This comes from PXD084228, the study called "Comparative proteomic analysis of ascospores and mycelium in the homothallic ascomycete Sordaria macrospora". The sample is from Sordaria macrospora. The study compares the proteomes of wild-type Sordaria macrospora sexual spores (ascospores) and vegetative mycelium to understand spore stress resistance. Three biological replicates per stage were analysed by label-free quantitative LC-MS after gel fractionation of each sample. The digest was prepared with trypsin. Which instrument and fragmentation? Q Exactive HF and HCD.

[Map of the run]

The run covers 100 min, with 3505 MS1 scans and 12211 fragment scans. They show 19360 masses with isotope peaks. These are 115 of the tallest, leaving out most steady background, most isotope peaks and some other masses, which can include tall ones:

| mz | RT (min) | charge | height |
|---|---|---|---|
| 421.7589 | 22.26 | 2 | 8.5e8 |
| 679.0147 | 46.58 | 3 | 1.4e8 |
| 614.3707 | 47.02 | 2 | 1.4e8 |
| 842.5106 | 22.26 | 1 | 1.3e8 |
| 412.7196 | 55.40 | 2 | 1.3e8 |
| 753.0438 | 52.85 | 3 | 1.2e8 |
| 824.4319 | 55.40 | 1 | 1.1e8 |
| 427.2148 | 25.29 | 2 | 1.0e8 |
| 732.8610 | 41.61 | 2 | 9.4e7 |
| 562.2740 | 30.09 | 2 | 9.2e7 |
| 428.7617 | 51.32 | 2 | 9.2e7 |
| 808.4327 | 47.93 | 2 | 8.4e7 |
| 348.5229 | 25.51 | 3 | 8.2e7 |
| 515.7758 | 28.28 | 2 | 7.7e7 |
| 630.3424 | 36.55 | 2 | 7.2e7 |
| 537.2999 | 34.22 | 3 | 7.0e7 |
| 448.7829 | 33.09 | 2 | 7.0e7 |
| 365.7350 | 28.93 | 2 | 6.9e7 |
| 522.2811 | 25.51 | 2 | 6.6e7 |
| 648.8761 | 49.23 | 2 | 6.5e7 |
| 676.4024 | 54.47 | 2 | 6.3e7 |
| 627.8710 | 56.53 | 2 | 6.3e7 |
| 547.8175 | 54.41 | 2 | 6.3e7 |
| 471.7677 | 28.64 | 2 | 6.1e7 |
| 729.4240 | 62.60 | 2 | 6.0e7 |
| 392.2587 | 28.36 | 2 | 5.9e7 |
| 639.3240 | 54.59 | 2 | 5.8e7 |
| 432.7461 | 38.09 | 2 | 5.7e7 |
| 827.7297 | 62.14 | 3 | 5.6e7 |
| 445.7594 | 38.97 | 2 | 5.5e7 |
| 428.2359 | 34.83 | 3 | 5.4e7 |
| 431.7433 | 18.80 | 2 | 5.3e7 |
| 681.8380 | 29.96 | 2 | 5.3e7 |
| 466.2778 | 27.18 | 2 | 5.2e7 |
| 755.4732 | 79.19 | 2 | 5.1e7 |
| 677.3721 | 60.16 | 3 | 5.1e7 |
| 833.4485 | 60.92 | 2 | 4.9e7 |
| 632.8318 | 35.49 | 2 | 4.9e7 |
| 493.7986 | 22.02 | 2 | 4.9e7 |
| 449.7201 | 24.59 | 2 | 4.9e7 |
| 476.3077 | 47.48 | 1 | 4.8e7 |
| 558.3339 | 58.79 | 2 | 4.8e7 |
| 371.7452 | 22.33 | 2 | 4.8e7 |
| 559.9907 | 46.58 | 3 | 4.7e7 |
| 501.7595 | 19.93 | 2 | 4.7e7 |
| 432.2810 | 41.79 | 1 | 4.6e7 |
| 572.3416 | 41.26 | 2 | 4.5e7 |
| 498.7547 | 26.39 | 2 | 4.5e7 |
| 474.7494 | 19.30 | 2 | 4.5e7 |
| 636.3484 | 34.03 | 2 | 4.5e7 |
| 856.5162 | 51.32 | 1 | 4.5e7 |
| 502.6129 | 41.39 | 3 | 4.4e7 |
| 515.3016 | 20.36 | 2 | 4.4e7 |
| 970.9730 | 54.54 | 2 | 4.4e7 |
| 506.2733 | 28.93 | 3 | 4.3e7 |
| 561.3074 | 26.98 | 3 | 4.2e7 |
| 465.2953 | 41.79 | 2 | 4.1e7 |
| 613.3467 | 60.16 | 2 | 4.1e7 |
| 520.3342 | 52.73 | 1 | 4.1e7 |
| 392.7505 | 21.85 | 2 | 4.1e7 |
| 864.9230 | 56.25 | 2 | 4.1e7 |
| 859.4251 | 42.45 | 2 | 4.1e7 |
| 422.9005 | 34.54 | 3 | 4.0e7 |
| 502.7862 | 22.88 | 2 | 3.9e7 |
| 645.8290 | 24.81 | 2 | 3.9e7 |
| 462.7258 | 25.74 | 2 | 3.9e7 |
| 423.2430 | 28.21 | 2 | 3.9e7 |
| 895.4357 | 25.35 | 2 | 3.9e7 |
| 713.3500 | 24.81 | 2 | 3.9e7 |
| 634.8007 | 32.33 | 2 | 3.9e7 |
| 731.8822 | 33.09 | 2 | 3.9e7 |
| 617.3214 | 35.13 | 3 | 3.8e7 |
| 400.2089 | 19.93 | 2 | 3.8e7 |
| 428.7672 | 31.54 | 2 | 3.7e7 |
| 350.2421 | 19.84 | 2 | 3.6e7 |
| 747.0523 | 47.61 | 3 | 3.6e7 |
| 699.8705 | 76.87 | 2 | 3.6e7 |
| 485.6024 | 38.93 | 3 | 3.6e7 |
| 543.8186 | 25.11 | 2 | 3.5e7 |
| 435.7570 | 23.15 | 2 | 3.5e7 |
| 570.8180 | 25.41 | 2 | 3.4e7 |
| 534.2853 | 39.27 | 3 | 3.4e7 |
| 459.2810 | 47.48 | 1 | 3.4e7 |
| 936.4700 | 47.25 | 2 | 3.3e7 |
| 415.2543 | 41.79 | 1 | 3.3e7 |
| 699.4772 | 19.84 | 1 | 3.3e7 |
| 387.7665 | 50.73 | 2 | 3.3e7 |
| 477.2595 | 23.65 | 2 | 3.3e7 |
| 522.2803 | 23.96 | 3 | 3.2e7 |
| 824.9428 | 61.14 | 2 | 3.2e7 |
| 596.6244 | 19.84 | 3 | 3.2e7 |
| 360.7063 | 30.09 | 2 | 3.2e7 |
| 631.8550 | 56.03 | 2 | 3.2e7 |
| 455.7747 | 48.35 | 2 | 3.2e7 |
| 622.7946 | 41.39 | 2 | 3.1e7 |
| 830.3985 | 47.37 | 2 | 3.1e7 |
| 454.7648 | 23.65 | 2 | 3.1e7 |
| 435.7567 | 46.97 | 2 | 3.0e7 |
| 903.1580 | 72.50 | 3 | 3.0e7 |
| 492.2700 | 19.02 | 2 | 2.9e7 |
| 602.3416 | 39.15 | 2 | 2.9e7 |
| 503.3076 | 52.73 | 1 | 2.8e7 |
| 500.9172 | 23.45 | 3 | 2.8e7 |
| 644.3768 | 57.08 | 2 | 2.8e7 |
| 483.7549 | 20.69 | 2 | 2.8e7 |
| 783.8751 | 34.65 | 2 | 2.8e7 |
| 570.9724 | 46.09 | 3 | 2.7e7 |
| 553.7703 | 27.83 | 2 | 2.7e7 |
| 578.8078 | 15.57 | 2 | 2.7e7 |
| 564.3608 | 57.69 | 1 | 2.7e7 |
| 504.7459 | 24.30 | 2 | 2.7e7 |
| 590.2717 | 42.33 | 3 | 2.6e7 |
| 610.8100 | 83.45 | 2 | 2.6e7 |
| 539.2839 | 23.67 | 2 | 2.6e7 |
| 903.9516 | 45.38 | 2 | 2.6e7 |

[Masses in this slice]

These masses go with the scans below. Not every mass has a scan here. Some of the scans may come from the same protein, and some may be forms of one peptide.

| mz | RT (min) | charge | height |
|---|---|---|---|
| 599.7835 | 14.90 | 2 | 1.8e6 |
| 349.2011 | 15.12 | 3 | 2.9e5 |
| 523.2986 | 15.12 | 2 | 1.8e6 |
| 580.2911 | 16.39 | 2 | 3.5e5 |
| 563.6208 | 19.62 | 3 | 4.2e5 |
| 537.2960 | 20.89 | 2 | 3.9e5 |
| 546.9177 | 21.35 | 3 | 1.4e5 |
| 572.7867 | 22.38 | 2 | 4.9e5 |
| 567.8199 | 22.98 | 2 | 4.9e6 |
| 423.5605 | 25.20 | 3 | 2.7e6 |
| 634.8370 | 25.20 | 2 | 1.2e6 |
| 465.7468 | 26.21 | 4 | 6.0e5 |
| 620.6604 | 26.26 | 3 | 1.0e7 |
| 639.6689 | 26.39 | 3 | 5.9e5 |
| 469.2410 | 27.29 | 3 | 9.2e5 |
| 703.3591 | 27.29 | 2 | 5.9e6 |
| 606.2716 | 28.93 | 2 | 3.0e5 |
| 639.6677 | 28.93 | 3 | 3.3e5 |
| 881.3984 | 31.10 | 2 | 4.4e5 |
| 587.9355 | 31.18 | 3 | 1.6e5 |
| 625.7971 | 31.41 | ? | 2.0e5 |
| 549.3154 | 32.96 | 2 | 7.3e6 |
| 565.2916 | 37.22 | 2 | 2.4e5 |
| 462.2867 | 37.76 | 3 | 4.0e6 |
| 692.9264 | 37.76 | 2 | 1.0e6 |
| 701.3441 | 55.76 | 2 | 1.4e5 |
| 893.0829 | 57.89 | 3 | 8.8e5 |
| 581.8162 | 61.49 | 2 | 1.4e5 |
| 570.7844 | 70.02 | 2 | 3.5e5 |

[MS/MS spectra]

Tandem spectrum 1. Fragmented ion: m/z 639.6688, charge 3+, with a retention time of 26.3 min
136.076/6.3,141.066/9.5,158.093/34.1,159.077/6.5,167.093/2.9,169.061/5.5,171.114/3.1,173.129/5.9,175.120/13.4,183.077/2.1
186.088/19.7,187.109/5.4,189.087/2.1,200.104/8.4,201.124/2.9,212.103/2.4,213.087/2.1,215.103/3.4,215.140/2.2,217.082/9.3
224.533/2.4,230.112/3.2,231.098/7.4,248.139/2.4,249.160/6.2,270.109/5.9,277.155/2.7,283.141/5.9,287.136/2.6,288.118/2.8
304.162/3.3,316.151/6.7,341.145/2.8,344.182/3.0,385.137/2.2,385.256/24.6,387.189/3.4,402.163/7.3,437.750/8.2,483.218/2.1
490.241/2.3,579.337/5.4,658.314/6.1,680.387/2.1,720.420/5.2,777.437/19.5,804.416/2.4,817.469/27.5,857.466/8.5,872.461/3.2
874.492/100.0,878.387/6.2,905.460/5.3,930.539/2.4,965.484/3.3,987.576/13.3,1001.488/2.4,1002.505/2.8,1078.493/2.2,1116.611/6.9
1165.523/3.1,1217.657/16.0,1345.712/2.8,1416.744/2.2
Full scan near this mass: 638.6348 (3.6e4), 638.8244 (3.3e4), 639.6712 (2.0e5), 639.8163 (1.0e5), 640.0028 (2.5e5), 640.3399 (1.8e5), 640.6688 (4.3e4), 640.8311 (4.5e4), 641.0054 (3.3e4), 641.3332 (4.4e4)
Annotated peaks: 175.120 y1 +R; 385.256 y3 +PI; 579.337 y4 +H(+57.02); 680.387 y5 +T; 777.437 y6 +P; 874.492 y7 +P; 437.750 y7^2; 987.576 y8 +L; 1116.611 y9 +E; 1217.657 y10 +T; 1345.712 y11 +Q; 186.088 b2 +NA; 287.136 b3 +T; 402.163 b4 +D; 857.466 y7-17; 169.061 b2-17; 270.109 b3-17; 385.137 b4-17; 483.218 b5-18; 158.093 a2; 171.114 int(VA); 187.109 int(DV-28); 189.087 int(TD-28); 200.104 int(AQ); 212.103 int(QT-18); 213.087 int(TE-18); 215.103 int(DV); 217.082 int(TD); 230.112 int(QT); 231.098 int(TE); 288.118 int(ATD); 316.151 int(TDV); 344.182 int(TEL); 387.189 int(ATDV); 490.241 int(PPTH(+57.02))
Shortlist:
* NATDVAQTELPPTH(+57.02)PIR	fairly high, 90%
Source protein: 14-3-3 domain-containing protein (SMACR_00625, A0A8S8ZRF9)

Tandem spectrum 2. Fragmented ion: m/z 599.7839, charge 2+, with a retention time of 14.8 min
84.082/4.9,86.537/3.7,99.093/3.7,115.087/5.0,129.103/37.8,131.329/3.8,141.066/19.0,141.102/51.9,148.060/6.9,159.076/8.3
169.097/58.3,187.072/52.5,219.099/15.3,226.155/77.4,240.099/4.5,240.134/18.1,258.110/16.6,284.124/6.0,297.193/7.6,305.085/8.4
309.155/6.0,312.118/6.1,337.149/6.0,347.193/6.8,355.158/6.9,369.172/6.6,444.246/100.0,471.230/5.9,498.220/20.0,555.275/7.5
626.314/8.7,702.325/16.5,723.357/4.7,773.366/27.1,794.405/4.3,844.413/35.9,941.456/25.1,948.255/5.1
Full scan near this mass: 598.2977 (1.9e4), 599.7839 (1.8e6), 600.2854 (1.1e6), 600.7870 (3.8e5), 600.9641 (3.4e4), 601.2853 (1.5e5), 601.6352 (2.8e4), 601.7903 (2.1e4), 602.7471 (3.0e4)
Annotated peaks: 148.060 y1 +E; 219.099 y2 +A; 347.193 y3 +K; 444.246 y4 +P; 702.325 y6 +EE; 773.366 y7 +A; 844.413 y8 +A; 941.456 y9 +P; 471.230 y9^2; 187.072 b2 +AD; 258.110 b3 +A; 355.158 b4 +P; 555.275 y5-18; 240.099 b3-18; 337.149 b4-18; 159.076 a2; 141.102 int(AP-28); 169.097 int(AP); 226.155 int(PK); 240.134 int(APA); 284.124 int(DAP); 297.193 int(PKA); 498.220 int(PAAEE); 84.082 imm. K-17
Shortlist:
* ADAPAAEEPKAE	high, 99%
Source protein: 14-3-3 domain-containing protein (SMACR_00625, A0A8S8ZRF9)

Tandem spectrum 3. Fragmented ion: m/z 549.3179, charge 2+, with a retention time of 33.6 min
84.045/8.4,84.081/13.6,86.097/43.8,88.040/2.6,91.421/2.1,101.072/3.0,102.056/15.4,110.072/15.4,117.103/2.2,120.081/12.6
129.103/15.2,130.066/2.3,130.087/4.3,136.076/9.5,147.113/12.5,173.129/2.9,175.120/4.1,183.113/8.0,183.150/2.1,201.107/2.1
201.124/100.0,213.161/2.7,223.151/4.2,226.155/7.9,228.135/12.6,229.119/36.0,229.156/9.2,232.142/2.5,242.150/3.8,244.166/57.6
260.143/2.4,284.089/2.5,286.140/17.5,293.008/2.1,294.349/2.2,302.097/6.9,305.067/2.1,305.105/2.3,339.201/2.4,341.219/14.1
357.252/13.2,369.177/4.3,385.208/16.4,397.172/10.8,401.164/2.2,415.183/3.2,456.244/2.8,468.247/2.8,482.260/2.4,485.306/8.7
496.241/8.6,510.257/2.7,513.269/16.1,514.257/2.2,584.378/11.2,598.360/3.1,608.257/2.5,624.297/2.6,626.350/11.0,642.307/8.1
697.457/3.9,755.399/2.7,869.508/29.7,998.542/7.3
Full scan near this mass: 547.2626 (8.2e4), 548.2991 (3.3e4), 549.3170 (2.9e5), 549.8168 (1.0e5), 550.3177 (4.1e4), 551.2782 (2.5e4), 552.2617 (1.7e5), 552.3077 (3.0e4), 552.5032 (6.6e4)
Annotated peaks: 147.113 y1 +K; 244.166 y2 +P; 357.252 y3 +I; 485.306 y4 +Q; 584.378 y5 +V; 697.457 y6 +L; 869.508 y8 +GD; 998.542 y9 +E; 229.119 b2 +VE; 286.140 b3 +G; 401.164 b4 +D; 514.257 b5 +L; 129.103 y1-18; 130.087 y1-17; 226.155 y2-18; 496.241 b5-18; 201.124 a2; 213.161 int(LV); 228.135 int(VQ); 242.150 int(QI); 284.089 int(EGD-18); 302.097 int(EGD); 339.201 int(QIP); 341.219 int(LVQ); 385.208 int(GDLV); 415.183 int(EGDL); 456.244 int(DLVQ); 84.045 imm. E-18; 84.081 imm. K-17; 86.097 imm. L/I; 88.040 imm. D; 101.072 imm. Q; 102.056 imm. E
Shortlist:
* VEGDLVQIPK	high, 99%
Source protein: Eukaryotic translation initiation factor 3 subunit K (SMACR_06053, A0A8S8ZHC4)

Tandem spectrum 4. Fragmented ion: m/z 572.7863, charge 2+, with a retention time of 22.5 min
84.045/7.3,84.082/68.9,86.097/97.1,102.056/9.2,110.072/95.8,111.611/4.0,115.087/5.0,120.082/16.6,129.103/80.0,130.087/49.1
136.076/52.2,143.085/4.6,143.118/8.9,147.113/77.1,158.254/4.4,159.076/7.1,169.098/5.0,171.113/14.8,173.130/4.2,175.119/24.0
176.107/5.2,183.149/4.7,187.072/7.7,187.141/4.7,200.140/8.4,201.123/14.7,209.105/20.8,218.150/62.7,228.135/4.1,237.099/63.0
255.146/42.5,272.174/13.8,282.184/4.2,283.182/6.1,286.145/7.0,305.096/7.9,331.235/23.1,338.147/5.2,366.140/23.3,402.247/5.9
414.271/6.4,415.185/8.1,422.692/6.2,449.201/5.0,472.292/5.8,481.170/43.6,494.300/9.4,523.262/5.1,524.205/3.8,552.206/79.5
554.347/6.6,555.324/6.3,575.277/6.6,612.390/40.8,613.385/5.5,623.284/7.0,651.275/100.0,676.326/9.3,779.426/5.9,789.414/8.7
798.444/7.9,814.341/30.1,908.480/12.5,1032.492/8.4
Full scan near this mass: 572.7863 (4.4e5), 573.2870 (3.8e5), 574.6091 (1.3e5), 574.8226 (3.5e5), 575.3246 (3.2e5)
Annotated peaks: 147.113 y1 +K; 218.150 y2 +A; 331.235 y3 +L; 494.300 y4 +Y; 779.426 y7 +DAV; 908.480 y8 +E; 237.099 b2 +(+42.01)-GH; 366.140 b3 +E; 481.170 b4 +D; 552.206 b5 +A; 651.275 b6 +V; 814.341 b7 +Y; 129.103 y1-18; 130.087 y1-17; 200.140 y2-18; 201.123 y2-17; 209.105 a2; 338.147 a3; 623.284 a6; 143.118 int(AV-28); 159.076 int(DA-28); 171.113 int(AV); 187.072 int(DA); 415.185 int(EDAV); 449.201 int(DAVY); 84.045 imm. E-18; 84.082 imm. K-17; 86.097 imm. L/I; 102.056 imm. E; 110.072 imm. H; 136.076 imm. Y
Shortlist:
* (+42.01)-GHEDAVYLAK	high, 99%
Source protein: 14-3-3 domain-containing protein (SMACR_00625, A0A8S8ZRF9)

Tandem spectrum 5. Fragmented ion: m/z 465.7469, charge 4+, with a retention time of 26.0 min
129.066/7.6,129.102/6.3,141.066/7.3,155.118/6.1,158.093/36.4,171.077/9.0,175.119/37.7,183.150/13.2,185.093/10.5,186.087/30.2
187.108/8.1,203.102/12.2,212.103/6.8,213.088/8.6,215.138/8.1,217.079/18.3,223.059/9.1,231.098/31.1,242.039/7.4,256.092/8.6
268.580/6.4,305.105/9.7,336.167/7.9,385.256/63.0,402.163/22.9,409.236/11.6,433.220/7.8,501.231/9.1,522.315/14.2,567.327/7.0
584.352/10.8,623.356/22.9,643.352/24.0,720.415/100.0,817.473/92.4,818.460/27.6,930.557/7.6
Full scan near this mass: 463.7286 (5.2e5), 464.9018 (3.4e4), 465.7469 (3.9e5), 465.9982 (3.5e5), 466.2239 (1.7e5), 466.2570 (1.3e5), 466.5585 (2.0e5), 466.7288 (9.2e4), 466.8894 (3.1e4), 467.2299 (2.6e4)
Against scan 1, the neutral mass is about 57.03 Da lighter. Recurring here: scan 1's b2, b4, y1 and y3. Moved by the same mass, divided by the ion's charge: that scan's y4 to 522.315, y5 to 623.356, y6 to 720.415, y7 to 817.473, y7^2 to 409.236.
Annotated peaks: 175.119 y1 +R; 385.256 y3 +PI; 522.315 y4 +H; 623.356 y5 +T; 720.415 y6 +P; 817.473 y7 +P; 409.236 y7^2; 930.557 y8 +L; 186.087 b2 +NA; 402.163 b4 +TD; 501.231 b5 +V; 158.093 a2; 203.102 int(TE-28); 213.088 int(TE-18); 231.098 int(TE); 336.167 int(PTH); 433.220 int(PPTH); 643.352 int(PPTHPI)
Shortlist:
* NATDVAQTELPPTHPIR	high, 99%
Source protein: 14-3-3 domain-containing protein (SMACR_00625, A0A8S8ZRF9)

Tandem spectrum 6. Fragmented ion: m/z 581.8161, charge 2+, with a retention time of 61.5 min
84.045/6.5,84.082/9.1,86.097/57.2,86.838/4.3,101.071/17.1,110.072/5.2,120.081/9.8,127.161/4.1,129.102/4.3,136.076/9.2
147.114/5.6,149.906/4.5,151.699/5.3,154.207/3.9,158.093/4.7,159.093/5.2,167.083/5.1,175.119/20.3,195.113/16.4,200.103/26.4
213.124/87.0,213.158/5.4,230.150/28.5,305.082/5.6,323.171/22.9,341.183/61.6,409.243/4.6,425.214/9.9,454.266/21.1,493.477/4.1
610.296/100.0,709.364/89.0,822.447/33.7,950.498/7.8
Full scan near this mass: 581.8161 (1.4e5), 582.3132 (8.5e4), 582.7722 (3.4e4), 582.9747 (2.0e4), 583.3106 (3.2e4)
Annotated peaks: 175.119 y1 +R; 425.214 y3 +SY; 610.296 y5 +GQ; 709.364 y6 +V; 822.447 y7 +L; 950.498 y8 +Q; 213.124 b2 +(+27.99)-IA; 341.183 b3 +Q; 454.266 b4 +L; 158.093 y1-17; 195.113 b2-18; 323.171 b3-18; 200.103 int(AQ); 213.158 int(LV); 84.045 imm. Q-17; 86.097 imm. L/I; 101.071 imm. Q; 136.076 imm. Y
Shortlist:
* (+27.99)-IAQLVGQSYR	fairly high, 85%
Source protein: Eukaryotic translation initiation factor 3 subunit K (SMACR_06053, A0A8S8ZHC4)

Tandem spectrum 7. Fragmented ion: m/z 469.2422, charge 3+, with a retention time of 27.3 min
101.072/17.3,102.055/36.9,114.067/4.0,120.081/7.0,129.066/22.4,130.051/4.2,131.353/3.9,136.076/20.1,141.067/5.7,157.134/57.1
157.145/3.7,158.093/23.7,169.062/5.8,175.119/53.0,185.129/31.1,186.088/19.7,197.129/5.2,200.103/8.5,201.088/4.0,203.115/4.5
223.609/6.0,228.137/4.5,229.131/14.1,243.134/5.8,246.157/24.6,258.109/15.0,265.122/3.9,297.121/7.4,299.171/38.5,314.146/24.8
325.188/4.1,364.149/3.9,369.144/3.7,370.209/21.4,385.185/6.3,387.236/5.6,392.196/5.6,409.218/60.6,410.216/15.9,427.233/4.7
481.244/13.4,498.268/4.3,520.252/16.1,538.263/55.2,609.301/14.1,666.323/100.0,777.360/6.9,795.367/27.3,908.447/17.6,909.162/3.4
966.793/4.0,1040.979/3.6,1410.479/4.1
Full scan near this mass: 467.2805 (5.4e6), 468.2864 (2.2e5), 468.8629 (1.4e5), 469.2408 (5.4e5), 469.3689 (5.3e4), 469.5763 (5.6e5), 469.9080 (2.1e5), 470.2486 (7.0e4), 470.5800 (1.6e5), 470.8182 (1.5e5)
Annotated peaks: 175.119 y1 +R; 246.157 y2 +A; 409.218 y3 +Y; 538.263 y4 +E; 609.301 y5 +A; 666.323 y6 +G; 795.367 y7 +E; 908.447 y8 +L; 185.129 b2 +AL; 299.171 b3 +N; 370.209 b4 +A; 498.268 b5 +Q; 158.093 y1-17; 229.131 y2-17; 392.196 y3-17; 520.252 y4-18; 777.360 y7-18; 481.244 b5-17; 157.134 a2; 129.066 int(GA); 186.088 int(NA); 200.103 int(AQ); 201.088 int(AE); 228.137 int(LN); 243.134 int(LE); 258.109 int(EGA); 314.146 int(NAQ); 364.149 int(AEY); 427.233 int(LNAQ); 101.072 imm. Q; 102.055 imm. E; 136.076 imm. Y
Shortlist:
* ALNAQLEGAEYAR	high, 99%
Source protein: Eukaryotic translation initiation factor 3 subunit K (SMACR_06053, A0A8S8ZHC4)

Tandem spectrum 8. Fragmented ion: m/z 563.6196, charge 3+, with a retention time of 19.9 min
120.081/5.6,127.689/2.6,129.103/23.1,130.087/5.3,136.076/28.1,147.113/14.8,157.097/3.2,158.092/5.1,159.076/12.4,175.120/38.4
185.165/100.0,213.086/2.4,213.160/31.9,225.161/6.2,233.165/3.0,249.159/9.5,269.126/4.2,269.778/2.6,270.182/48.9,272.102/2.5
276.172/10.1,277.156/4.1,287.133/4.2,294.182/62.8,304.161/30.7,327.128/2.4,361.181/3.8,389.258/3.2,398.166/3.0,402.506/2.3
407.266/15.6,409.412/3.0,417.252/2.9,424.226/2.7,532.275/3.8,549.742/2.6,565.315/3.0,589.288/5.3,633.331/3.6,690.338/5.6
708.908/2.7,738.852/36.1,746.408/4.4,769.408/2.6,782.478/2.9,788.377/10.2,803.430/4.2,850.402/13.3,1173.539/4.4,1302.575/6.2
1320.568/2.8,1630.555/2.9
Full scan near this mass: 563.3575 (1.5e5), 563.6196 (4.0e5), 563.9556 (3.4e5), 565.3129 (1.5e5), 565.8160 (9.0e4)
Annotated peaks: 175.120 y1 +R; 304.161 y2 +E; 589.288 y4 +VE(+57.02); 690.338 y5 +T; 803.430 y6 +L; 738.852 y12^2; 788.377 y13^2 +V; 213.160 b2 +IV; 158.092 y1-17; 287.133 y2-17; 185.165 a2; 159.076 int(AS)
Shortlist:
* IVASEDRDLTVE(+57.02)ER	very low, 30%
* IVASEDRD(+57.02)LTVEER	very low, 10%
* IVASED(+57.02)RDLTVEER	very low, 10%
* IVASE(+57.02)DRDLTVEER	very low, 10%
These differ only in where the modification sits.
Source protein: 14-3-3 domain-containing protein (SMACR_00625, A0A8S8ZRF9), if the peptide is right

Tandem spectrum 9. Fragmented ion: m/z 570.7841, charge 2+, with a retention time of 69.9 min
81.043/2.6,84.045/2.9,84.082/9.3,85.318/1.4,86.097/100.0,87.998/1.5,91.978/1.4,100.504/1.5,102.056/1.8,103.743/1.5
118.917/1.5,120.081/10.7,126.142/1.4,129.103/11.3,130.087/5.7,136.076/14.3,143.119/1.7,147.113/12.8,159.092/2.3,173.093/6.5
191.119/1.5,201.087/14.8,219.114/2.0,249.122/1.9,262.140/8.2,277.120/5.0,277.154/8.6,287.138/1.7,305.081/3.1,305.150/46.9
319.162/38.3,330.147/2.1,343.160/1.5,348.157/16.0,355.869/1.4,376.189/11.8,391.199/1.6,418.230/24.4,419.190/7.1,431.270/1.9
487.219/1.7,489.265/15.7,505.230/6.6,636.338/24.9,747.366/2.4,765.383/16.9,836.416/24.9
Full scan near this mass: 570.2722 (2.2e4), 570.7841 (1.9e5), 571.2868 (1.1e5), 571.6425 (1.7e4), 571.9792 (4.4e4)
Annotated peaks: 147.113 y1 +K; 262.140 y2 +D; 319.162 y3 +G; 418.230 y4 +V; 489.265 y5 +A; 636.338 y6 +F; 765.383 y7 +E; 836.416 y8 +A; 305.150 b2 +(+27.99)-YL; 376.189 b3 +A; 505.230 b4 +E; 129.103 y1-18; 130.087 y1-17; 747.366 y7-18; 287.138 b2-18; 487.219 b4-18; 277.154 a2; 173.093 int(AE-28); 191.119 int(FA-28); 201.087 int(AE); 219.114 int(FA); 249.122 int(EF-28); 277.120 int(EF); 330.147 int(AEF-18); 343.160 int(AVGD); 348.157 int(AEF); 419.190 int(AEFA); 84.045 imm. E-18; 84.082 imm. K-17; 86.097 imm. L/I; 102.056 imm. E; 120.081 imm. F; 136.076 imm. Y
Shortlist:
* (+27.99)-YLAEFAVGDK	fairly high, 85%
Source protein: 14-3-3 domain-containing protein (SMACR_00625, A0A8S8ZRF9)

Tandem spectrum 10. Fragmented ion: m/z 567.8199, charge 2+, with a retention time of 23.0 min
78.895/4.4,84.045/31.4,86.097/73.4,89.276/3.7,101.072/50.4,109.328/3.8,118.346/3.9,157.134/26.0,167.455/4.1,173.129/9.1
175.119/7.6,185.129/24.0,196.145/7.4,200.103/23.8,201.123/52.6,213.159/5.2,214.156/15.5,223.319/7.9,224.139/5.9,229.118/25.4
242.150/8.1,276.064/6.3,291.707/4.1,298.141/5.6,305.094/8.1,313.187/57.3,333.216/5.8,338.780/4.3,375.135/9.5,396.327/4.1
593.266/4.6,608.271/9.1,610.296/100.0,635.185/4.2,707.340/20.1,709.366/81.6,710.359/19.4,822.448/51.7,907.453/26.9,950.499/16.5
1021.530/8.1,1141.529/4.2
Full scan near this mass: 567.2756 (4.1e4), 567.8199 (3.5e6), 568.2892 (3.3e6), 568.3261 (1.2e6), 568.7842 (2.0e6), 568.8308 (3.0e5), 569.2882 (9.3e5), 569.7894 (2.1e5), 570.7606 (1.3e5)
Against scan 6, the neutral mass is about 27.99 Da lighter. Shared peaks include scan 6's y1, y5, y6, y7 and y8. Shifted by that mass: scan 6's b2 to 185.129, b3 to 313.187.
Annotated peaks: 175.119 y1 +R; 610.296 y5; 709.366 y6 +V; 822.448 y7 +L; 950.499 y8 +Q; 1021.530 y9 +A; 185.129 b2 +IA; 313.187 b3 +Q; 593.266 y5-17; 157.134 a2; 200.103 int(AQ); 213.159 int(LV); 214.156 int(QL-28); 242.150 int(QL); 84.045 imm. Q-17; 86.097 imm. L/I; 101.072 imm. Q
Shortlist:
* IAQLVGQSYR	high, 99%
Source protein: Eukaryotic translation initiation factor 3 subunit K (SMACR_06053, A0A8S8ZHC4)
Likely also present: VESIVC(+57.02)DVSK (2+, m/z 568.29): 229.118 b2; 333.216 y3; 608.271 y5; 707.340 y6; 907.453 y8

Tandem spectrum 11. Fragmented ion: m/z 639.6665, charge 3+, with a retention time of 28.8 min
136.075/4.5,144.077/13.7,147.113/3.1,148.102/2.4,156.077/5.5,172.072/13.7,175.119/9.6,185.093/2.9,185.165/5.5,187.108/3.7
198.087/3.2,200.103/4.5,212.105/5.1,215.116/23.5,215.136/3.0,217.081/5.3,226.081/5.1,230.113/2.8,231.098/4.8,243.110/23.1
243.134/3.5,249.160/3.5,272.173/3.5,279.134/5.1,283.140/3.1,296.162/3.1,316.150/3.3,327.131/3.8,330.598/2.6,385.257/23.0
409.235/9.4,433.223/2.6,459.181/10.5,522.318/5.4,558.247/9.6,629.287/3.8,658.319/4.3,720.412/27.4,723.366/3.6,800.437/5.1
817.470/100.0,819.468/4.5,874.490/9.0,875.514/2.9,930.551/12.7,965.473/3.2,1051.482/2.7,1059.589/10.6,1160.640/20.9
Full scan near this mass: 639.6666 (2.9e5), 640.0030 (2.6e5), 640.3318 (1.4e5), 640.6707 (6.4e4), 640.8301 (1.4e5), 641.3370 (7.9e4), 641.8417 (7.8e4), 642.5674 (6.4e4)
Relative to scan 5, the neutral mass is about 57.02 Da heavier. The peaks in common include that scan's y1, y3, y4, y6, y7, y7^2 and y8. Moved by the same mass: scan 5's b2 to 243.110, b4 to 459.181, b5 to 558.247.
Annotated peaks: 175.119 y1 +R; 385.257 y3 +PI; 522.318 y4 +H; 720.412 y6 +PT; 817.470 y7 +P; 409.235 y7^2; 930.551 y8 +L; 1059.589 y9 +E; 1160.640 y10 +T; 172.072 b1 +(+57.02)-N; 243.110 b2 +A; 459.181 b4 +TD; 558.247 b5 +V; 629.287 b6 +A; 800.437 y7-17; 226.081 b2-17; 327.131 b3-17; 144.077 a1; 215.116 a2; 200.103 int(AQ); 212.105 int(QT-18); 217.081 int(TD); 230.113 int(QT); 231.098 int(TE); 243.134 int(EL); 296.162 int(PPT); 316.150 int(TDV)
Shortlist:
* (+57.02)-NATDVAQTELPPTHPIR	fairly high, 90%
Source protein: 14-3-3 domain-containing protein (SMACR_00625, A0A8S8ZRF9)

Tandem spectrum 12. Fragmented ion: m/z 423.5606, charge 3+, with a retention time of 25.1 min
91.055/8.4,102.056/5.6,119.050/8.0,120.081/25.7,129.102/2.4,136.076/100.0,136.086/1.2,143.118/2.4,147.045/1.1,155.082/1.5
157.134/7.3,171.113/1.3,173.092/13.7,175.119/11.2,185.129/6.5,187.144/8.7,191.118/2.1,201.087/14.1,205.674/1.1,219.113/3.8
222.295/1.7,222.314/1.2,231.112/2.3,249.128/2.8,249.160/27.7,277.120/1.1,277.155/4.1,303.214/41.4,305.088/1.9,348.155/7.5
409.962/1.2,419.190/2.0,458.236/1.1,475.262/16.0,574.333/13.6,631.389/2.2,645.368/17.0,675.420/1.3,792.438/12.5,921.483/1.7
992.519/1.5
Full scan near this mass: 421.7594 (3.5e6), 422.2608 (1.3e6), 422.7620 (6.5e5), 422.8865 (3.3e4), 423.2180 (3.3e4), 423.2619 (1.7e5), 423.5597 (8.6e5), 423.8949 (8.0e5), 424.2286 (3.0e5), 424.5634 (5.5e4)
Annotated peaks: 175.119 y1 +R; 303.214 y2 +K; 475.262 y4 +GD; 574.333 y5 +V; 645.368 y6 +A; 792.438 y7 +F; 921.483 y8 +E; 992.519 y9 +A; 277.155 b2 +YL; 458.236 y4-17; 249.160 a2; 143.118 int(AV-28); 157.134 int(LA-28); 171.113 int(AV); 173.092 int(AE-28); 185.129 int(LA); 191.118 int(FA-28); 201.087 int(AE); 219.113 int(FA); 277.120 int(EF); 348.155 int(AEF); 419.190 int(AEFA); 102.056 imm. E; 120.081 imm. F; 136.076 imm. Y
Shortlist:
* YLAEFAVGDKR	high, 99%
Source protein: 14-3-3 domain-containing protein (SMACR_00625, A0A8S8ZRF9)

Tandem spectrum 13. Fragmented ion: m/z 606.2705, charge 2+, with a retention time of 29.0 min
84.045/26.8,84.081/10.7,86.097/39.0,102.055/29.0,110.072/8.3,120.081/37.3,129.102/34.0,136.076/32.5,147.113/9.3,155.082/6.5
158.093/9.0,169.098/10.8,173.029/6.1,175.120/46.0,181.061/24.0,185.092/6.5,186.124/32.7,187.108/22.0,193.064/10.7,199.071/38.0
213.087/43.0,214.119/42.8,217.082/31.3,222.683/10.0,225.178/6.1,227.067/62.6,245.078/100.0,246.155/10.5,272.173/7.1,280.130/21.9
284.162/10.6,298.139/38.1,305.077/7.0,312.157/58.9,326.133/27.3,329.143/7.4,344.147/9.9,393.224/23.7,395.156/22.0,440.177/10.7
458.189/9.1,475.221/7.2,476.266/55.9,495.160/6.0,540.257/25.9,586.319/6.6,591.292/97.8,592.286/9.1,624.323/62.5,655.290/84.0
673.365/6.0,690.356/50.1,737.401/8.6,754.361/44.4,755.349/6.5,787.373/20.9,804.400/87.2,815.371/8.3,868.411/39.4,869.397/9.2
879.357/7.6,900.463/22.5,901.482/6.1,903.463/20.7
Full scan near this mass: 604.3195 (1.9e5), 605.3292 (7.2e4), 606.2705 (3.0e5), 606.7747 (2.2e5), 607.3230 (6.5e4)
Annotated peaks: 175.120 y1 +R; 246.155 y2 +A; 393.224 y3 +F; 540.257 y4 +M(+15.99); 655.290 y5 +D; 754.361 y6 +V; 868.411 y7 +N; 245.078 b2 +ED; 344.147 b3 +V; 458.189 b4 +N; 158.093 y1-17; 476.266 y4-64; 591.292 y5-64; 690.356 y6-64; 804.400 y7-64; 227.067 b2-18; 326.133 b3-18; 440.177 b4-18; 102.055 a1; 217.082 a2; 84.045 imm. E-18; 120.081 imm. F
Shortlist:
* EDVNVDM(+15.99)FAR	high, 99%
Source protein: Eukaryotic translation initiation factor 3 subunit K (SMACR_06053, A0A8S8ZHC4)

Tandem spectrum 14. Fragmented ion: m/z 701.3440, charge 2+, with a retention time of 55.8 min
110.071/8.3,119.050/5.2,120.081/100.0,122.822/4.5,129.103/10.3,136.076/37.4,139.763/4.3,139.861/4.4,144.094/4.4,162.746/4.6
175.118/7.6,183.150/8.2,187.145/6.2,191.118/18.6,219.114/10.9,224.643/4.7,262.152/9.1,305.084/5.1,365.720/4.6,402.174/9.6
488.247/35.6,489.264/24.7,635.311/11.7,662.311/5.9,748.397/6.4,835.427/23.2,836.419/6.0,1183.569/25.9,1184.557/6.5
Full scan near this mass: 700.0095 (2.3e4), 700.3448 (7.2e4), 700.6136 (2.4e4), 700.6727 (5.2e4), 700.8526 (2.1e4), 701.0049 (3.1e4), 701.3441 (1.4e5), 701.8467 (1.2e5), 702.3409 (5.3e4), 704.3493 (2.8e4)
Annotated peaks: 175.118 y1 +R; 262.152 y2 +S; 488.247 y4 +PE; 635.311 y5 +F; 748.397 y6 +L; 835.427 y7 +S; 1183.569 y11; 219.114 b2 +FA; 402.174 b5-18; 191.118 a2; 120.081 imm. F
Shortlist:
* FAGGSFSLFPESR	high, 99%
Source protein: Sulfonate biosynthesis enzyme (SMACR_09202, A0A8S9A5W9)

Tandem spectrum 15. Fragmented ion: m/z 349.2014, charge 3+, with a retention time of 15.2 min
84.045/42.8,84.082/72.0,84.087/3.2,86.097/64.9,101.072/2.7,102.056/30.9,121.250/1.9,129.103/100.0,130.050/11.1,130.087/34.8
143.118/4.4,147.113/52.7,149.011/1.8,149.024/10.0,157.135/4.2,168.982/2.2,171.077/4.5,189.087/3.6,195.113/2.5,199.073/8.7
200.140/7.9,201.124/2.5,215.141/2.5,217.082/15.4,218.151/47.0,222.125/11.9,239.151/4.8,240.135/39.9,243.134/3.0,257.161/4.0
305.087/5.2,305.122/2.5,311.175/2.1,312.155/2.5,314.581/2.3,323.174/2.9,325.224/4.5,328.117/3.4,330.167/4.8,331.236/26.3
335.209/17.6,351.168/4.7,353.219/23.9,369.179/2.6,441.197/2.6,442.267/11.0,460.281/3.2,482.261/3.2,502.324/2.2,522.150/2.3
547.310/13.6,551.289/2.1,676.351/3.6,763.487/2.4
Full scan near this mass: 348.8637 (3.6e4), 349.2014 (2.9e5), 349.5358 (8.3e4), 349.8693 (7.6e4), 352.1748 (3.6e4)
Annotated peaks: 147.113 y1 +K; 218.151 y2 +A; 331.236 y3 +L; 460.281 y4 +E; 547.310 y5 +S; 676.351 y6 +E; 257.161 b2 +QK; 129.103 y1-18; 130.087 y1-17; 200.140 y2-18; 201.124 y2-17; 442.267 y4-18; 330.167 y6-17^2; 239.151 b2-18; 240.135 b2-17; 353.219 b3-17; 482.261 b4-17; 101.072 a1; 189.087 int(ES-28); 199.073 int(ES-18); 215.141 int(IE-28); 217.082 int(ES); 243.134 int(IE); 84.045 imm. E-18; 84.082 imm. K-17; 86.097 imm. L/I; 102.056 imm. E
Shortlist:
* QKIESELAK	high, 99%
Source protein: 14-3-3 domain-containing protein (SMACR_00625, A0A8S8ZRF9)

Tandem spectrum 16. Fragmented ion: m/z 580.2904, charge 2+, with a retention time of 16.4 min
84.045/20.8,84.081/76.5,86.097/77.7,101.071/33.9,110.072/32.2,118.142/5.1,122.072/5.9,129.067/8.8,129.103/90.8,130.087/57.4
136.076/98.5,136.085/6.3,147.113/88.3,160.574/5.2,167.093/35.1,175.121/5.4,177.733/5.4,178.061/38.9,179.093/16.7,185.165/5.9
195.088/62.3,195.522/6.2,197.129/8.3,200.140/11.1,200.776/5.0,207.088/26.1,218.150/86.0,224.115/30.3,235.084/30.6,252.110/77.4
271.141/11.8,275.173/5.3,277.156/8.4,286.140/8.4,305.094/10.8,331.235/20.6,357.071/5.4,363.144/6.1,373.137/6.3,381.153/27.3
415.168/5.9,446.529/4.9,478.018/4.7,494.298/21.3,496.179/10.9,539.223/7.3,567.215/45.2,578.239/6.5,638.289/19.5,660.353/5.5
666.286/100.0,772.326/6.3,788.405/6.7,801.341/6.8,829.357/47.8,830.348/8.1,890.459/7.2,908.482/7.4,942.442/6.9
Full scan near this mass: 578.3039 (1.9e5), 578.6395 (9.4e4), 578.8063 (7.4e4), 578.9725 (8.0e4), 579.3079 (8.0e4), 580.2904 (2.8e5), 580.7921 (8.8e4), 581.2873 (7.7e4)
Relative to scan 4, the neutral mass is about 15.01 Da heavier. The peaks in common include scan 4's y1, y2, y3, y4 and y8. Moved by the same mass: that scan's b2 to 252.110, b3 to 381.153, b4 to 496.179, b5 to 567.215, b6 to 666.286.
Annotated peaks: 147.113 y1 +K; 218.150 y2 +A; 331.235 y3 +L; 494.298 y4 +Y; 908.482 y8; 252.110 b2 +GH(+57.02); 381.153 b3 +E; 496.179 b4 +D; 567.215 b5 +A; 666.286 b6 +V; 829.357 b7 +Y; 942.442 b8 +L; 129.103 y1-18; 130.087 y1-17; 200.140 y2-18; 890.459 y8-18; 363.144 b3-18; 224.115 a2; 539.223 a5; 638.289 a6; 277.156 int(YL); 286.140 int(DAV); 84.045 imm. E-18; 84.081 imm. K-17; 86.097 imm. L/I; 110.072 imm. H; 136.076 imm. Y
Shortlist:
* GH(+57.02)EDAVYLAK	medium, 65%
* (+57.02)-GHEDAVYLAK	very low, 10%
These differ only in where the modification sits.
Source protein: 14-3-3 domain-containing protein (SMACR_00625, A0A8S8ZRF9), if the peptide is right

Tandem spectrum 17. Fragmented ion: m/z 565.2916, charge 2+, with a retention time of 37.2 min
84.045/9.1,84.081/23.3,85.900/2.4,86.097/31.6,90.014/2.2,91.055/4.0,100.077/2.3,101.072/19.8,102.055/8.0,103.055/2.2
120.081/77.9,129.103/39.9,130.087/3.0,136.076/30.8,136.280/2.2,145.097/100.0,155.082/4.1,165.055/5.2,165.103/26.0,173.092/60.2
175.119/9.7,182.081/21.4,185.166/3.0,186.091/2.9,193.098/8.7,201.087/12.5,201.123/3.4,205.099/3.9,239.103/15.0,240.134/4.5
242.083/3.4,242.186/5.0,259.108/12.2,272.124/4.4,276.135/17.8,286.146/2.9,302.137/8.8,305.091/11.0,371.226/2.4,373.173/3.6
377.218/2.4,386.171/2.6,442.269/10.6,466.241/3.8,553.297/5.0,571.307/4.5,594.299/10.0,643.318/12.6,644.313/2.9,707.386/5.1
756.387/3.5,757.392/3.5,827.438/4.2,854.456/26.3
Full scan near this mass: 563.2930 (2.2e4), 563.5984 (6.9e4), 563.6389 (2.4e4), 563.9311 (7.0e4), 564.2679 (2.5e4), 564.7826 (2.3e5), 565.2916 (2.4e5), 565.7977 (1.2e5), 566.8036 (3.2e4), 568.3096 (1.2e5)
Annotated peaks: 175.119 y1 +R; 466.241 y3 +YQ; 594.299 y4 +Q; 707.386 y5 +I; 854.456 y6 +F; 276.135 b2 +FQ; 259.108 b2-17; 84.045 imm. Q-17; 86.097 imm. L/I; 101.072 imm. Q; 120.081 imm. F; 136.076 imm. Y
Shortlist:
* FQFIQYQR	medium, 75%
Source protein: MEMO1 protein (SMACR_07390, A0A8S8ZME7), if the peptide is right

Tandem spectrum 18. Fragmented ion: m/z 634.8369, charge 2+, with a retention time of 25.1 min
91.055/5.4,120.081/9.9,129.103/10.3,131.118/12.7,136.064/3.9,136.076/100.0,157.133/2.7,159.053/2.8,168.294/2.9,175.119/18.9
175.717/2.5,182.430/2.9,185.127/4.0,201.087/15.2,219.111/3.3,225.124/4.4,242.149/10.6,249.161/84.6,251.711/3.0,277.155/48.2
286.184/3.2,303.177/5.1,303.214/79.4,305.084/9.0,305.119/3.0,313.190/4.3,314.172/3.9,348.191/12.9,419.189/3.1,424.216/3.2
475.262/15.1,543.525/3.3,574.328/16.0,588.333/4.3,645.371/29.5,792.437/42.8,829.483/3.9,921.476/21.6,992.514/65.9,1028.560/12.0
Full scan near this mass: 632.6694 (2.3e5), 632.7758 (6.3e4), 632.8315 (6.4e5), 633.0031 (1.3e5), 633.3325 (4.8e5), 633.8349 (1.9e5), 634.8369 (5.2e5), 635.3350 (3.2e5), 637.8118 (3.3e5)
The same neutral mass as scan 12, in a different charge state and at about the same time. The peaks in common include scan 12's y1, y2, y4, y5, y6, y7, y8 and y9.
Annotated peaks: 175.119 y1 +R; 303.214 y2 +K; 475.262 y4 +GD; 574.328 y5 +V; 645.371 y6 +A; 792.437 y7 +F; 921.476 y8 +E; 992.514 y9 +A; 277.155 b2 +YL; 348.191 b3 +A; 286.184 y2-17; 249.161 a2; 157.133 int(LA-28); 185.127 int(LA); 201.087 int(AE); 219.111 int(FA); 314.172 int(LAE); 419.189 int(AEFA); 120.081 imm. F; 136.076 imm. Y
Shortlist:
* YLAEFAVGDKR	high, 99%
Source protein: 14-3-3 domain-containing protein (SMACR_00625, A0A8S8ZRF9)

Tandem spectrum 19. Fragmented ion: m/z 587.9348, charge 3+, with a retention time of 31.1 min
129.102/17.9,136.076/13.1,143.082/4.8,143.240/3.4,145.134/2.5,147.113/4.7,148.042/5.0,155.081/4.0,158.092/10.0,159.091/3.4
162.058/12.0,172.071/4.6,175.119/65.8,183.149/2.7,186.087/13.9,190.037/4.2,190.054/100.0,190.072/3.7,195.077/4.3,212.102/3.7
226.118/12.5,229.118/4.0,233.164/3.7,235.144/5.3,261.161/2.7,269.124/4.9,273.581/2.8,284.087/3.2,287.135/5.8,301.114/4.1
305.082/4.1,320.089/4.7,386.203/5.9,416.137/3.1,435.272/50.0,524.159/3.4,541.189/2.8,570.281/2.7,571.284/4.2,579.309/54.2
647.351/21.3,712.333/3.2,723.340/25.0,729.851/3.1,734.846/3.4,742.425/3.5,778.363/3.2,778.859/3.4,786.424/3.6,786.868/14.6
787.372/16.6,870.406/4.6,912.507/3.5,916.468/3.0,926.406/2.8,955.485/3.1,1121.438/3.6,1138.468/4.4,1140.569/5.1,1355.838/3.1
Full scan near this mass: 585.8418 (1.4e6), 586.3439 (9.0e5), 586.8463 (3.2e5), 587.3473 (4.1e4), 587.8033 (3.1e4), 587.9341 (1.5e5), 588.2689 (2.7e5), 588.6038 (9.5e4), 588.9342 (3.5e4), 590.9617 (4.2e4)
Annotated peaks: 175.119 y1 +R; 435.272 y3 +FI; 647.351 y5 +PD; 579.309 y9^2; 729.851 y12^2 +GED; 786.868 y13^2 +N; 190.054 b1 +(+42.01)-M(+15.99); 158.092 y1-17; 786.424 y6-17; 778.363 y13-17^2; 541.189 b5-64; 162.058 a1; 172.071 int(NG); 226.118 int(PQ); 233.164 int(FI-28); 261.161 int(FI); 301.114 int(NGE); 723.340 int(PQERPD); 778.859 y13-17^2 isotope; 787.372 y13^2 isotope
Shortlist:
* (+42.01)-M(+15.99)NGEDPQERPDFIR	fairly high, 90%
Source protein: Eukaryotic translation initiation factor 3 subunit K (SMACR_06053, A0A8S8ZHC4)

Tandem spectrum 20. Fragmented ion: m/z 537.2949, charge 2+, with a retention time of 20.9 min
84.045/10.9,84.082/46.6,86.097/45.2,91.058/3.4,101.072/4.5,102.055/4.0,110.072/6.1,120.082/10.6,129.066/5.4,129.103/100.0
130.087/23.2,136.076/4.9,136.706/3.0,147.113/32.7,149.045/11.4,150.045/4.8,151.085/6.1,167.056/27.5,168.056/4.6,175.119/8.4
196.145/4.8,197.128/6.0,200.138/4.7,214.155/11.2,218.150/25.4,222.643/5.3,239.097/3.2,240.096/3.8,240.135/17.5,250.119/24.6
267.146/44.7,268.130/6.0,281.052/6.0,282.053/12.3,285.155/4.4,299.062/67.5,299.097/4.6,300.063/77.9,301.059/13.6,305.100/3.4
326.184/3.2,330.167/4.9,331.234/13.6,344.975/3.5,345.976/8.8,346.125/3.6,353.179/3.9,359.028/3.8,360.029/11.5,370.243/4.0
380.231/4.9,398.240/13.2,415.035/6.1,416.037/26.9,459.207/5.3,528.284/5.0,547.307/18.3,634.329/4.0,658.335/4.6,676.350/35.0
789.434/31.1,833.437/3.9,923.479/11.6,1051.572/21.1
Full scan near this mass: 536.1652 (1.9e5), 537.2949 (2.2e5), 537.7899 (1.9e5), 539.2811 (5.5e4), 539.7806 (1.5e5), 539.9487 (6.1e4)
Relative to scan 15, this peptide measures about 27.99 Da heavier. The peaks in common include scan 15's y1, y2, y3, y5 and y6. Shifted by that mass: scan 15's b2 to 285.155.
Annotated peaks: 147.113 y1 +K; 218.150 y2 +A; 331.234 y3 +L; 547.307 y5 +SE; 676.350 y6 +E; 789.434 y7 +I; 285.155 b2 +(+27.99)-QK; 398.240 b3 +I; 129.103 y1-18; 130.087 y1-17; 200.138 y2-18; 658.335 y6-18; 330.167 y6-17^2; 267.146 b2-18; 268.130 b2-17; 380.231 b3-18; 129.066 a1; 370.243 a3; 528.284 prec-18^2; 346.125 int(ESE); 459.207 int(IESE); 84.045 imm. E-18; 84.082 imm. K-17; 86.097 imm. L/I; 101.072 imm. Q; 102.055 imm. E
Shortlist:
* (+27.99)-QKIESELAK	medium, 70%
* QK(+27.99)IESELAK	very low, 20%
These differ only in where the modification sits.
Source protein: 14-3-3 domain-containing protein (SMACR_00625, A0A8S8ZRF9)

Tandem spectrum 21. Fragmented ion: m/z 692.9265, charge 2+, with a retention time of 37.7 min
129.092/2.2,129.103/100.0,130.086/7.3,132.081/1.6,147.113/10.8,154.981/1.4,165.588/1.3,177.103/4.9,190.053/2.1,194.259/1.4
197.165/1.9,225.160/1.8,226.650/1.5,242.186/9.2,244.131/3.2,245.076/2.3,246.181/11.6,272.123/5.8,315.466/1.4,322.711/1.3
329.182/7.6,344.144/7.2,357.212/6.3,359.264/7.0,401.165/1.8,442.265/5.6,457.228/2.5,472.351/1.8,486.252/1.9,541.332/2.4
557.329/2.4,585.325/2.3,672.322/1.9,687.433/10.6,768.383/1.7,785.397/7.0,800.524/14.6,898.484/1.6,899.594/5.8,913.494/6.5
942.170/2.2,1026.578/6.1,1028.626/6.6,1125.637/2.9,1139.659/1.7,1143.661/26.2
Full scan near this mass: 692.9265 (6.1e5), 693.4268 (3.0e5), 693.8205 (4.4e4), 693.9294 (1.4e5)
Annotated peaks: 147.113 y1 +K; 246.181 y2 +V; 359.264 y3 +L; 472.351 y4 +I; 687.433 y6 +TN; 800.524 y7 +I; 899.594 y8 +V; 1028.626 y9 +E; 1143.661 y10 +D; 242.186 b2 +IK; 357.212 b3 +D; 486.252 b4 +E; 585.325 b5 +V; 913.494 b8 +ITN; 1026.578 b9 +I; 1139.659 b10 +L; 129.103 y1-18; 130.086 y1-17; 1125.637 y10-18; 225.160 b2-17; 557.329 a5; 244.131 int(KD); 245.076 int(DE); 329.182 int(ITN); 344.144 int(DEV); 442.265 int(ITNI); 457.228 int(DEVI)
Shortlist:
* IKDEVITNILVK	high, 99%
Source protein: Eukaryotic translation initiation factor 3 subunit K (SMACR_06053, A0A8S8ZHC4)

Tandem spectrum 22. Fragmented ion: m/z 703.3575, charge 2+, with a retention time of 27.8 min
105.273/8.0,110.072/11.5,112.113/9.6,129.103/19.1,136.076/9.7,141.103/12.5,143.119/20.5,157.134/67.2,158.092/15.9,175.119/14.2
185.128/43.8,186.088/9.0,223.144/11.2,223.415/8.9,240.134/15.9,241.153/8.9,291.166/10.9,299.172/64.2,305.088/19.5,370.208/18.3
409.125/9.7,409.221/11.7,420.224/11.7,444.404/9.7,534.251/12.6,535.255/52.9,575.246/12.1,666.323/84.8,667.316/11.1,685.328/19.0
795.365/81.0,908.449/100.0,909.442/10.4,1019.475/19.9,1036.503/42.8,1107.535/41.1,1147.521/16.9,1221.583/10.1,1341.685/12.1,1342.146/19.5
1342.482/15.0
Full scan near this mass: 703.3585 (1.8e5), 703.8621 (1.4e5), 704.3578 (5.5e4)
The same neutral mass as scan 7, in a different charge state. Recurring here: that scan's b2, b3, b4, y1, y3, y6, y7 and y8.
Annotated peaks: 175.119 y1 +R; 409.221 y3 +YA; 666.323 y6 +GAE; 795.365 y7 +E; 908.449 y8 +L; 1036.503 y9 +Q; 1107.535 y10 +A; 1221.583 y11 +N; 185.128 b2 +AL; 299.172 b3 +N; 370.208 b4 +A; 158.092 y1-17; 1019.475 y9-17; 157.134 a2; 186.088 int(NA); 136.076 imm. Y
Shortlist:
* ALNAQLEGAEYAR	high, 99%
Source protein: Eukaryotic translation initiation factor 3 subunit K (SMACR_06053, A0A8S8ZHC4)

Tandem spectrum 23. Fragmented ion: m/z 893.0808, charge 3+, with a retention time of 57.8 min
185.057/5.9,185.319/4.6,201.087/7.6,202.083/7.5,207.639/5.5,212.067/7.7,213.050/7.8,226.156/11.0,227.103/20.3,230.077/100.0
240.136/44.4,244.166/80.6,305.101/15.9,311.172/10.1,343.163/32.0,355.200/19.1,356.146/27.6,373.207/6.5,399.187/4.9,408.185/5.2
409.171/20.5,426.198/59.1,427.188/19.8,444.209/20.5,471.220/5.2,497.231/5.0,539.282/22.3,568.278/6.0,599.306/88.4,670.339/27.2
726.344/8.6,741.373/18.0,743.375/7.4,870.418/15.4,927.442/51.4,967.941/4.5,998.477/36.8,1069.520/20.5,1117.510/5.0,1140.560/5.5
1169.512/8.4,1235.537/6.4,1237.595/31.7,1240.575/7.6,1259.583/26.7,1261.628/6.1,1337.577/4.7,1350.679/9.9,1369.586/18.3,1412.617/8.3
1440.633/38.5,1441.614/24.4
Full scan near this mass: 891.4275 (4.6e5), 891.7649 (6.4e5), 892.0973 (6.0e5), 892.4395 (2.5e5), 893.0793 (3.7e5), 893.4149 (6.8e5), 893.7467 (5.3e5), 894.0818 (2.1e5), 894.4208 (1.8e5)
Annotated peaks: 244.166 y2 +PK; 373.207 y3 +E; 599.306 y5 +PE; 670.339 y6 +A; 741.373 y7 +A; 870.418 y8 +E; 927.442 y9 +G; 998.477 y10 +A; 1069.520 y11 +A; 1140.560 y12 +A; 1237.595 y13 +P; 967.941 y20^2; 1117.510 y22^2 +LW; 230.077 b2 +DN; 343.163 b3 +L; 444.209 b4 +T; 743.375 b6 +LW; 1169.512 b10; 1369.586 b12 +AE; 1440.633 b13 +A; 226.156 y2-18; 355.200 y3-18; 212.067 b2-18; 213.050 b2-17; 426.198 b4-18; 427.188 b4-17; 539.282 b5-18; 726.344 b6-17; 202.083 a2; 201.087 int(AE); 227.103 int(PE); 240.136 int(APA); 311.172 int(APAA); 356.146 int(PEE)
Shortlist:
* DNLTLWTSSEAEAPAAAGEAAPEEPK plus a sodium ion in place of a proton (+21.982 Da), site not determined	fairly high, 90%
Source protein: 14-3-3 domain-containing protein (SMACR_00625, A0A8S8ZRF9)

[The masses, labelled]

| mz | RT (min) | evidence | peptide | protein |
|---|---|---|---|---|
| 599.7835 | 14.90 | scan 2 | ADAPAAEEPKAE | 14-3-3 domain-containing protein (A0A8S8ZRF9) |
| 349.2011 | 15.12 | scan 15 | QKIESELAK | 14-3-3 domain-containing protein (A0A8S8ZRF9) |
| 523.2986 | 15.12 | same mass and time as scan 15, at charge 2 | QKIESELAK | 14-3-3 domain-containing protein (A0A8S8ZRF9) |
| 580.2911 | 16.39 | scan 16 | GH(+57.02)EDAVYLAK (uncertain) | 14-3-3 domain-containing protein (A0A8S8ZRF9), if the peptide is right |
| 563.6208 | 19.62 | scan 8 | IVASEDRDLTVE(+57.02)ER (only a guess) | 14-3-3 domain-containing protein (A0A8S8ZRF9), if the peptide is right |
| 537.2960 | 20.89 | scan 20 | (+27.99)-QKIESELAK (site uncertain) | 14-3-3 domain-containing protein (A0A8S8ZRF9) |
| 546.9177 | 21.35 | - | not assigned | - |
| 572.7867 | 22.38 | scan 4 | (+42.01)-GHEDAVYLAK | 14-3-3 domain-containing protein (A0A8S8ZRF9) |
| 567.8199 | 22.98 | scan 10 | IAQLVGQSYR | Eukaryotic translation initiation factor 3 subunit K (A0A8S8ZHC4) |
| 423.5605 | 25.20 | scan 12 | YLAEFAVGDKR | 14-3-3 domain-containing protein (A0A8S8ZRF9) |
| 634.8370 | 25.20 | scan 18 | YLAEFAVGDKR | 14-3-3 domain-containing protein (A0A8S8ZRF9) |
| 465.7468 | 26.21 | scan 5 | NATDVAQTELPPTHPIR | 14-3-3 domain-containing protein (A0A8S8ZRF9) |
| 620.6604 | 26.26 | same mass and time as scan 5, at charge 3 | NATDVAQTELPPTHPIR | 14-3-3 domain-containing protein (A0A8S8ZRF9) |
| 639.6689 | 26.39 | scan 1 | NATDVAQTELPPTH(+57.02)PIR | 14-3-3 domain-containing protein (A0A8S8ZRF9) |
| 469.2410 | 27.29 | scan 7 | ALNAQLEGAEYAR | Eukaryotic translation initiation factor 3 subunit K (A0A8S8ZHC4) |
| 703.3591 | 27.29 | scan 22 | ALNAQLEGAEYAR | Eukaryotic translation initiation factor 3 subunit K (A0A8S8ZHC4) |
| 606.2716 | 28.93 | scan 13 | EDVNVDM(+15.99)FAR | Eukaryotic translation initiation factor 3 subunit K (A0A8S8ZHC4) |
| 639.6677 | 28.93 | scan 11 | (+57.02)-NATDVAQTELPPTHPIR | 14-3-3 domain-containing protein (A0A8S8ZRF9) |
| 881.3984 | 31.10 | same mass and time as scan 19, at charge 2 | (+42.01)-M(+15.99)NGEDPQERPDFIR | Eukaryotic translation initiation factor 3 subunit K (A0A8S8ZHC4) |
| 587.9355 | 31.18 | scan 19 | (+42.01)-M(+15.99)NGEDPQERPDFIR | Eukaryotic translation initiation factor 3 subunit K (A0A8S8ZHC4) |
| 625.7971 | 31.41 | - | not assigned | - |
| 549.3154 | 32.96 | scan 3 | VEGDLVQIPK | Eukaryotic translation initiation factor 3 subunit K (A0A8S8ZHC4) |
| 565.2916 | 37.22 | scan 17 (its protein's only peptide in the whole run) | FQFIQYQR (uncertain) | MEMO1 protein (A0A8S8ZME7), if the peptide is right (rests on one peptide) |
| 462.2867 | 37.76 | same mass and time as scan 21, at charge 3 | IKDEVITNILVK | Eukaryotic translation initiation factor 3 subunit K (A0A8S8ZHC4) |
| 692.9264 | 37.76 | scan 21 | IKDEVITNILVK | Eukaryotic translation initiation factor 3 subunit K (A0A8S8ZHC4) |
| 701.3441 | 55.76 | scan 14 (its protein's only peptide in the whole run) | FAGGSFSLFPESR | Sulfonate biosynthesis enzyme (A0A8S9A5W9) (rests on one peptide) |
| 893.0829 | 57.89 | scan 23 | DNLTLWTSSEAEAPAAAGEAAPEEPK with a sodium ion in place of a proton (+21.982 Da); the site is not settled | 14-3-3 domain-containing protein (A0A8S8ZRF9) |
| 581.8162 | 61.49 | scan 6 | (+27.99)-IAQLVGQSYR | Eukaryotic translation initiation factor 3 subunit K (A0A8S8ZHC4) |
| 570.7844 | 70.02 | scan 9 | (+27.99)-YLAEFAVGDK | 14-3-3 domain-containing protein (A0A8S8ZRF9) |

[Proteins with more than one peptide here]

- Scans 1, 2, 4, 5, 9, 11, 12, 15, 18, 20 and 23: 7 peptides of 14-3-3 domain-containing protein (SMACR_00625, A0A8S8ZRF9). These scans cover residues 2-11, 86-94, 130-140, 153-169 and 225-262 of its 262 residues. Scans 8 and 16 may belong here too.
- Scans 3, 6, 7, 10, 13, 19, 21 and 22: 6 peptides of Eukaryotic translation initiation factor 3 subunit K (SMACR_06053, A0A8S8ZHC4). These scans cover residues 1-14, 63-74, 115-127, 156-165, 196-205 and 218-227 of its 237 residues.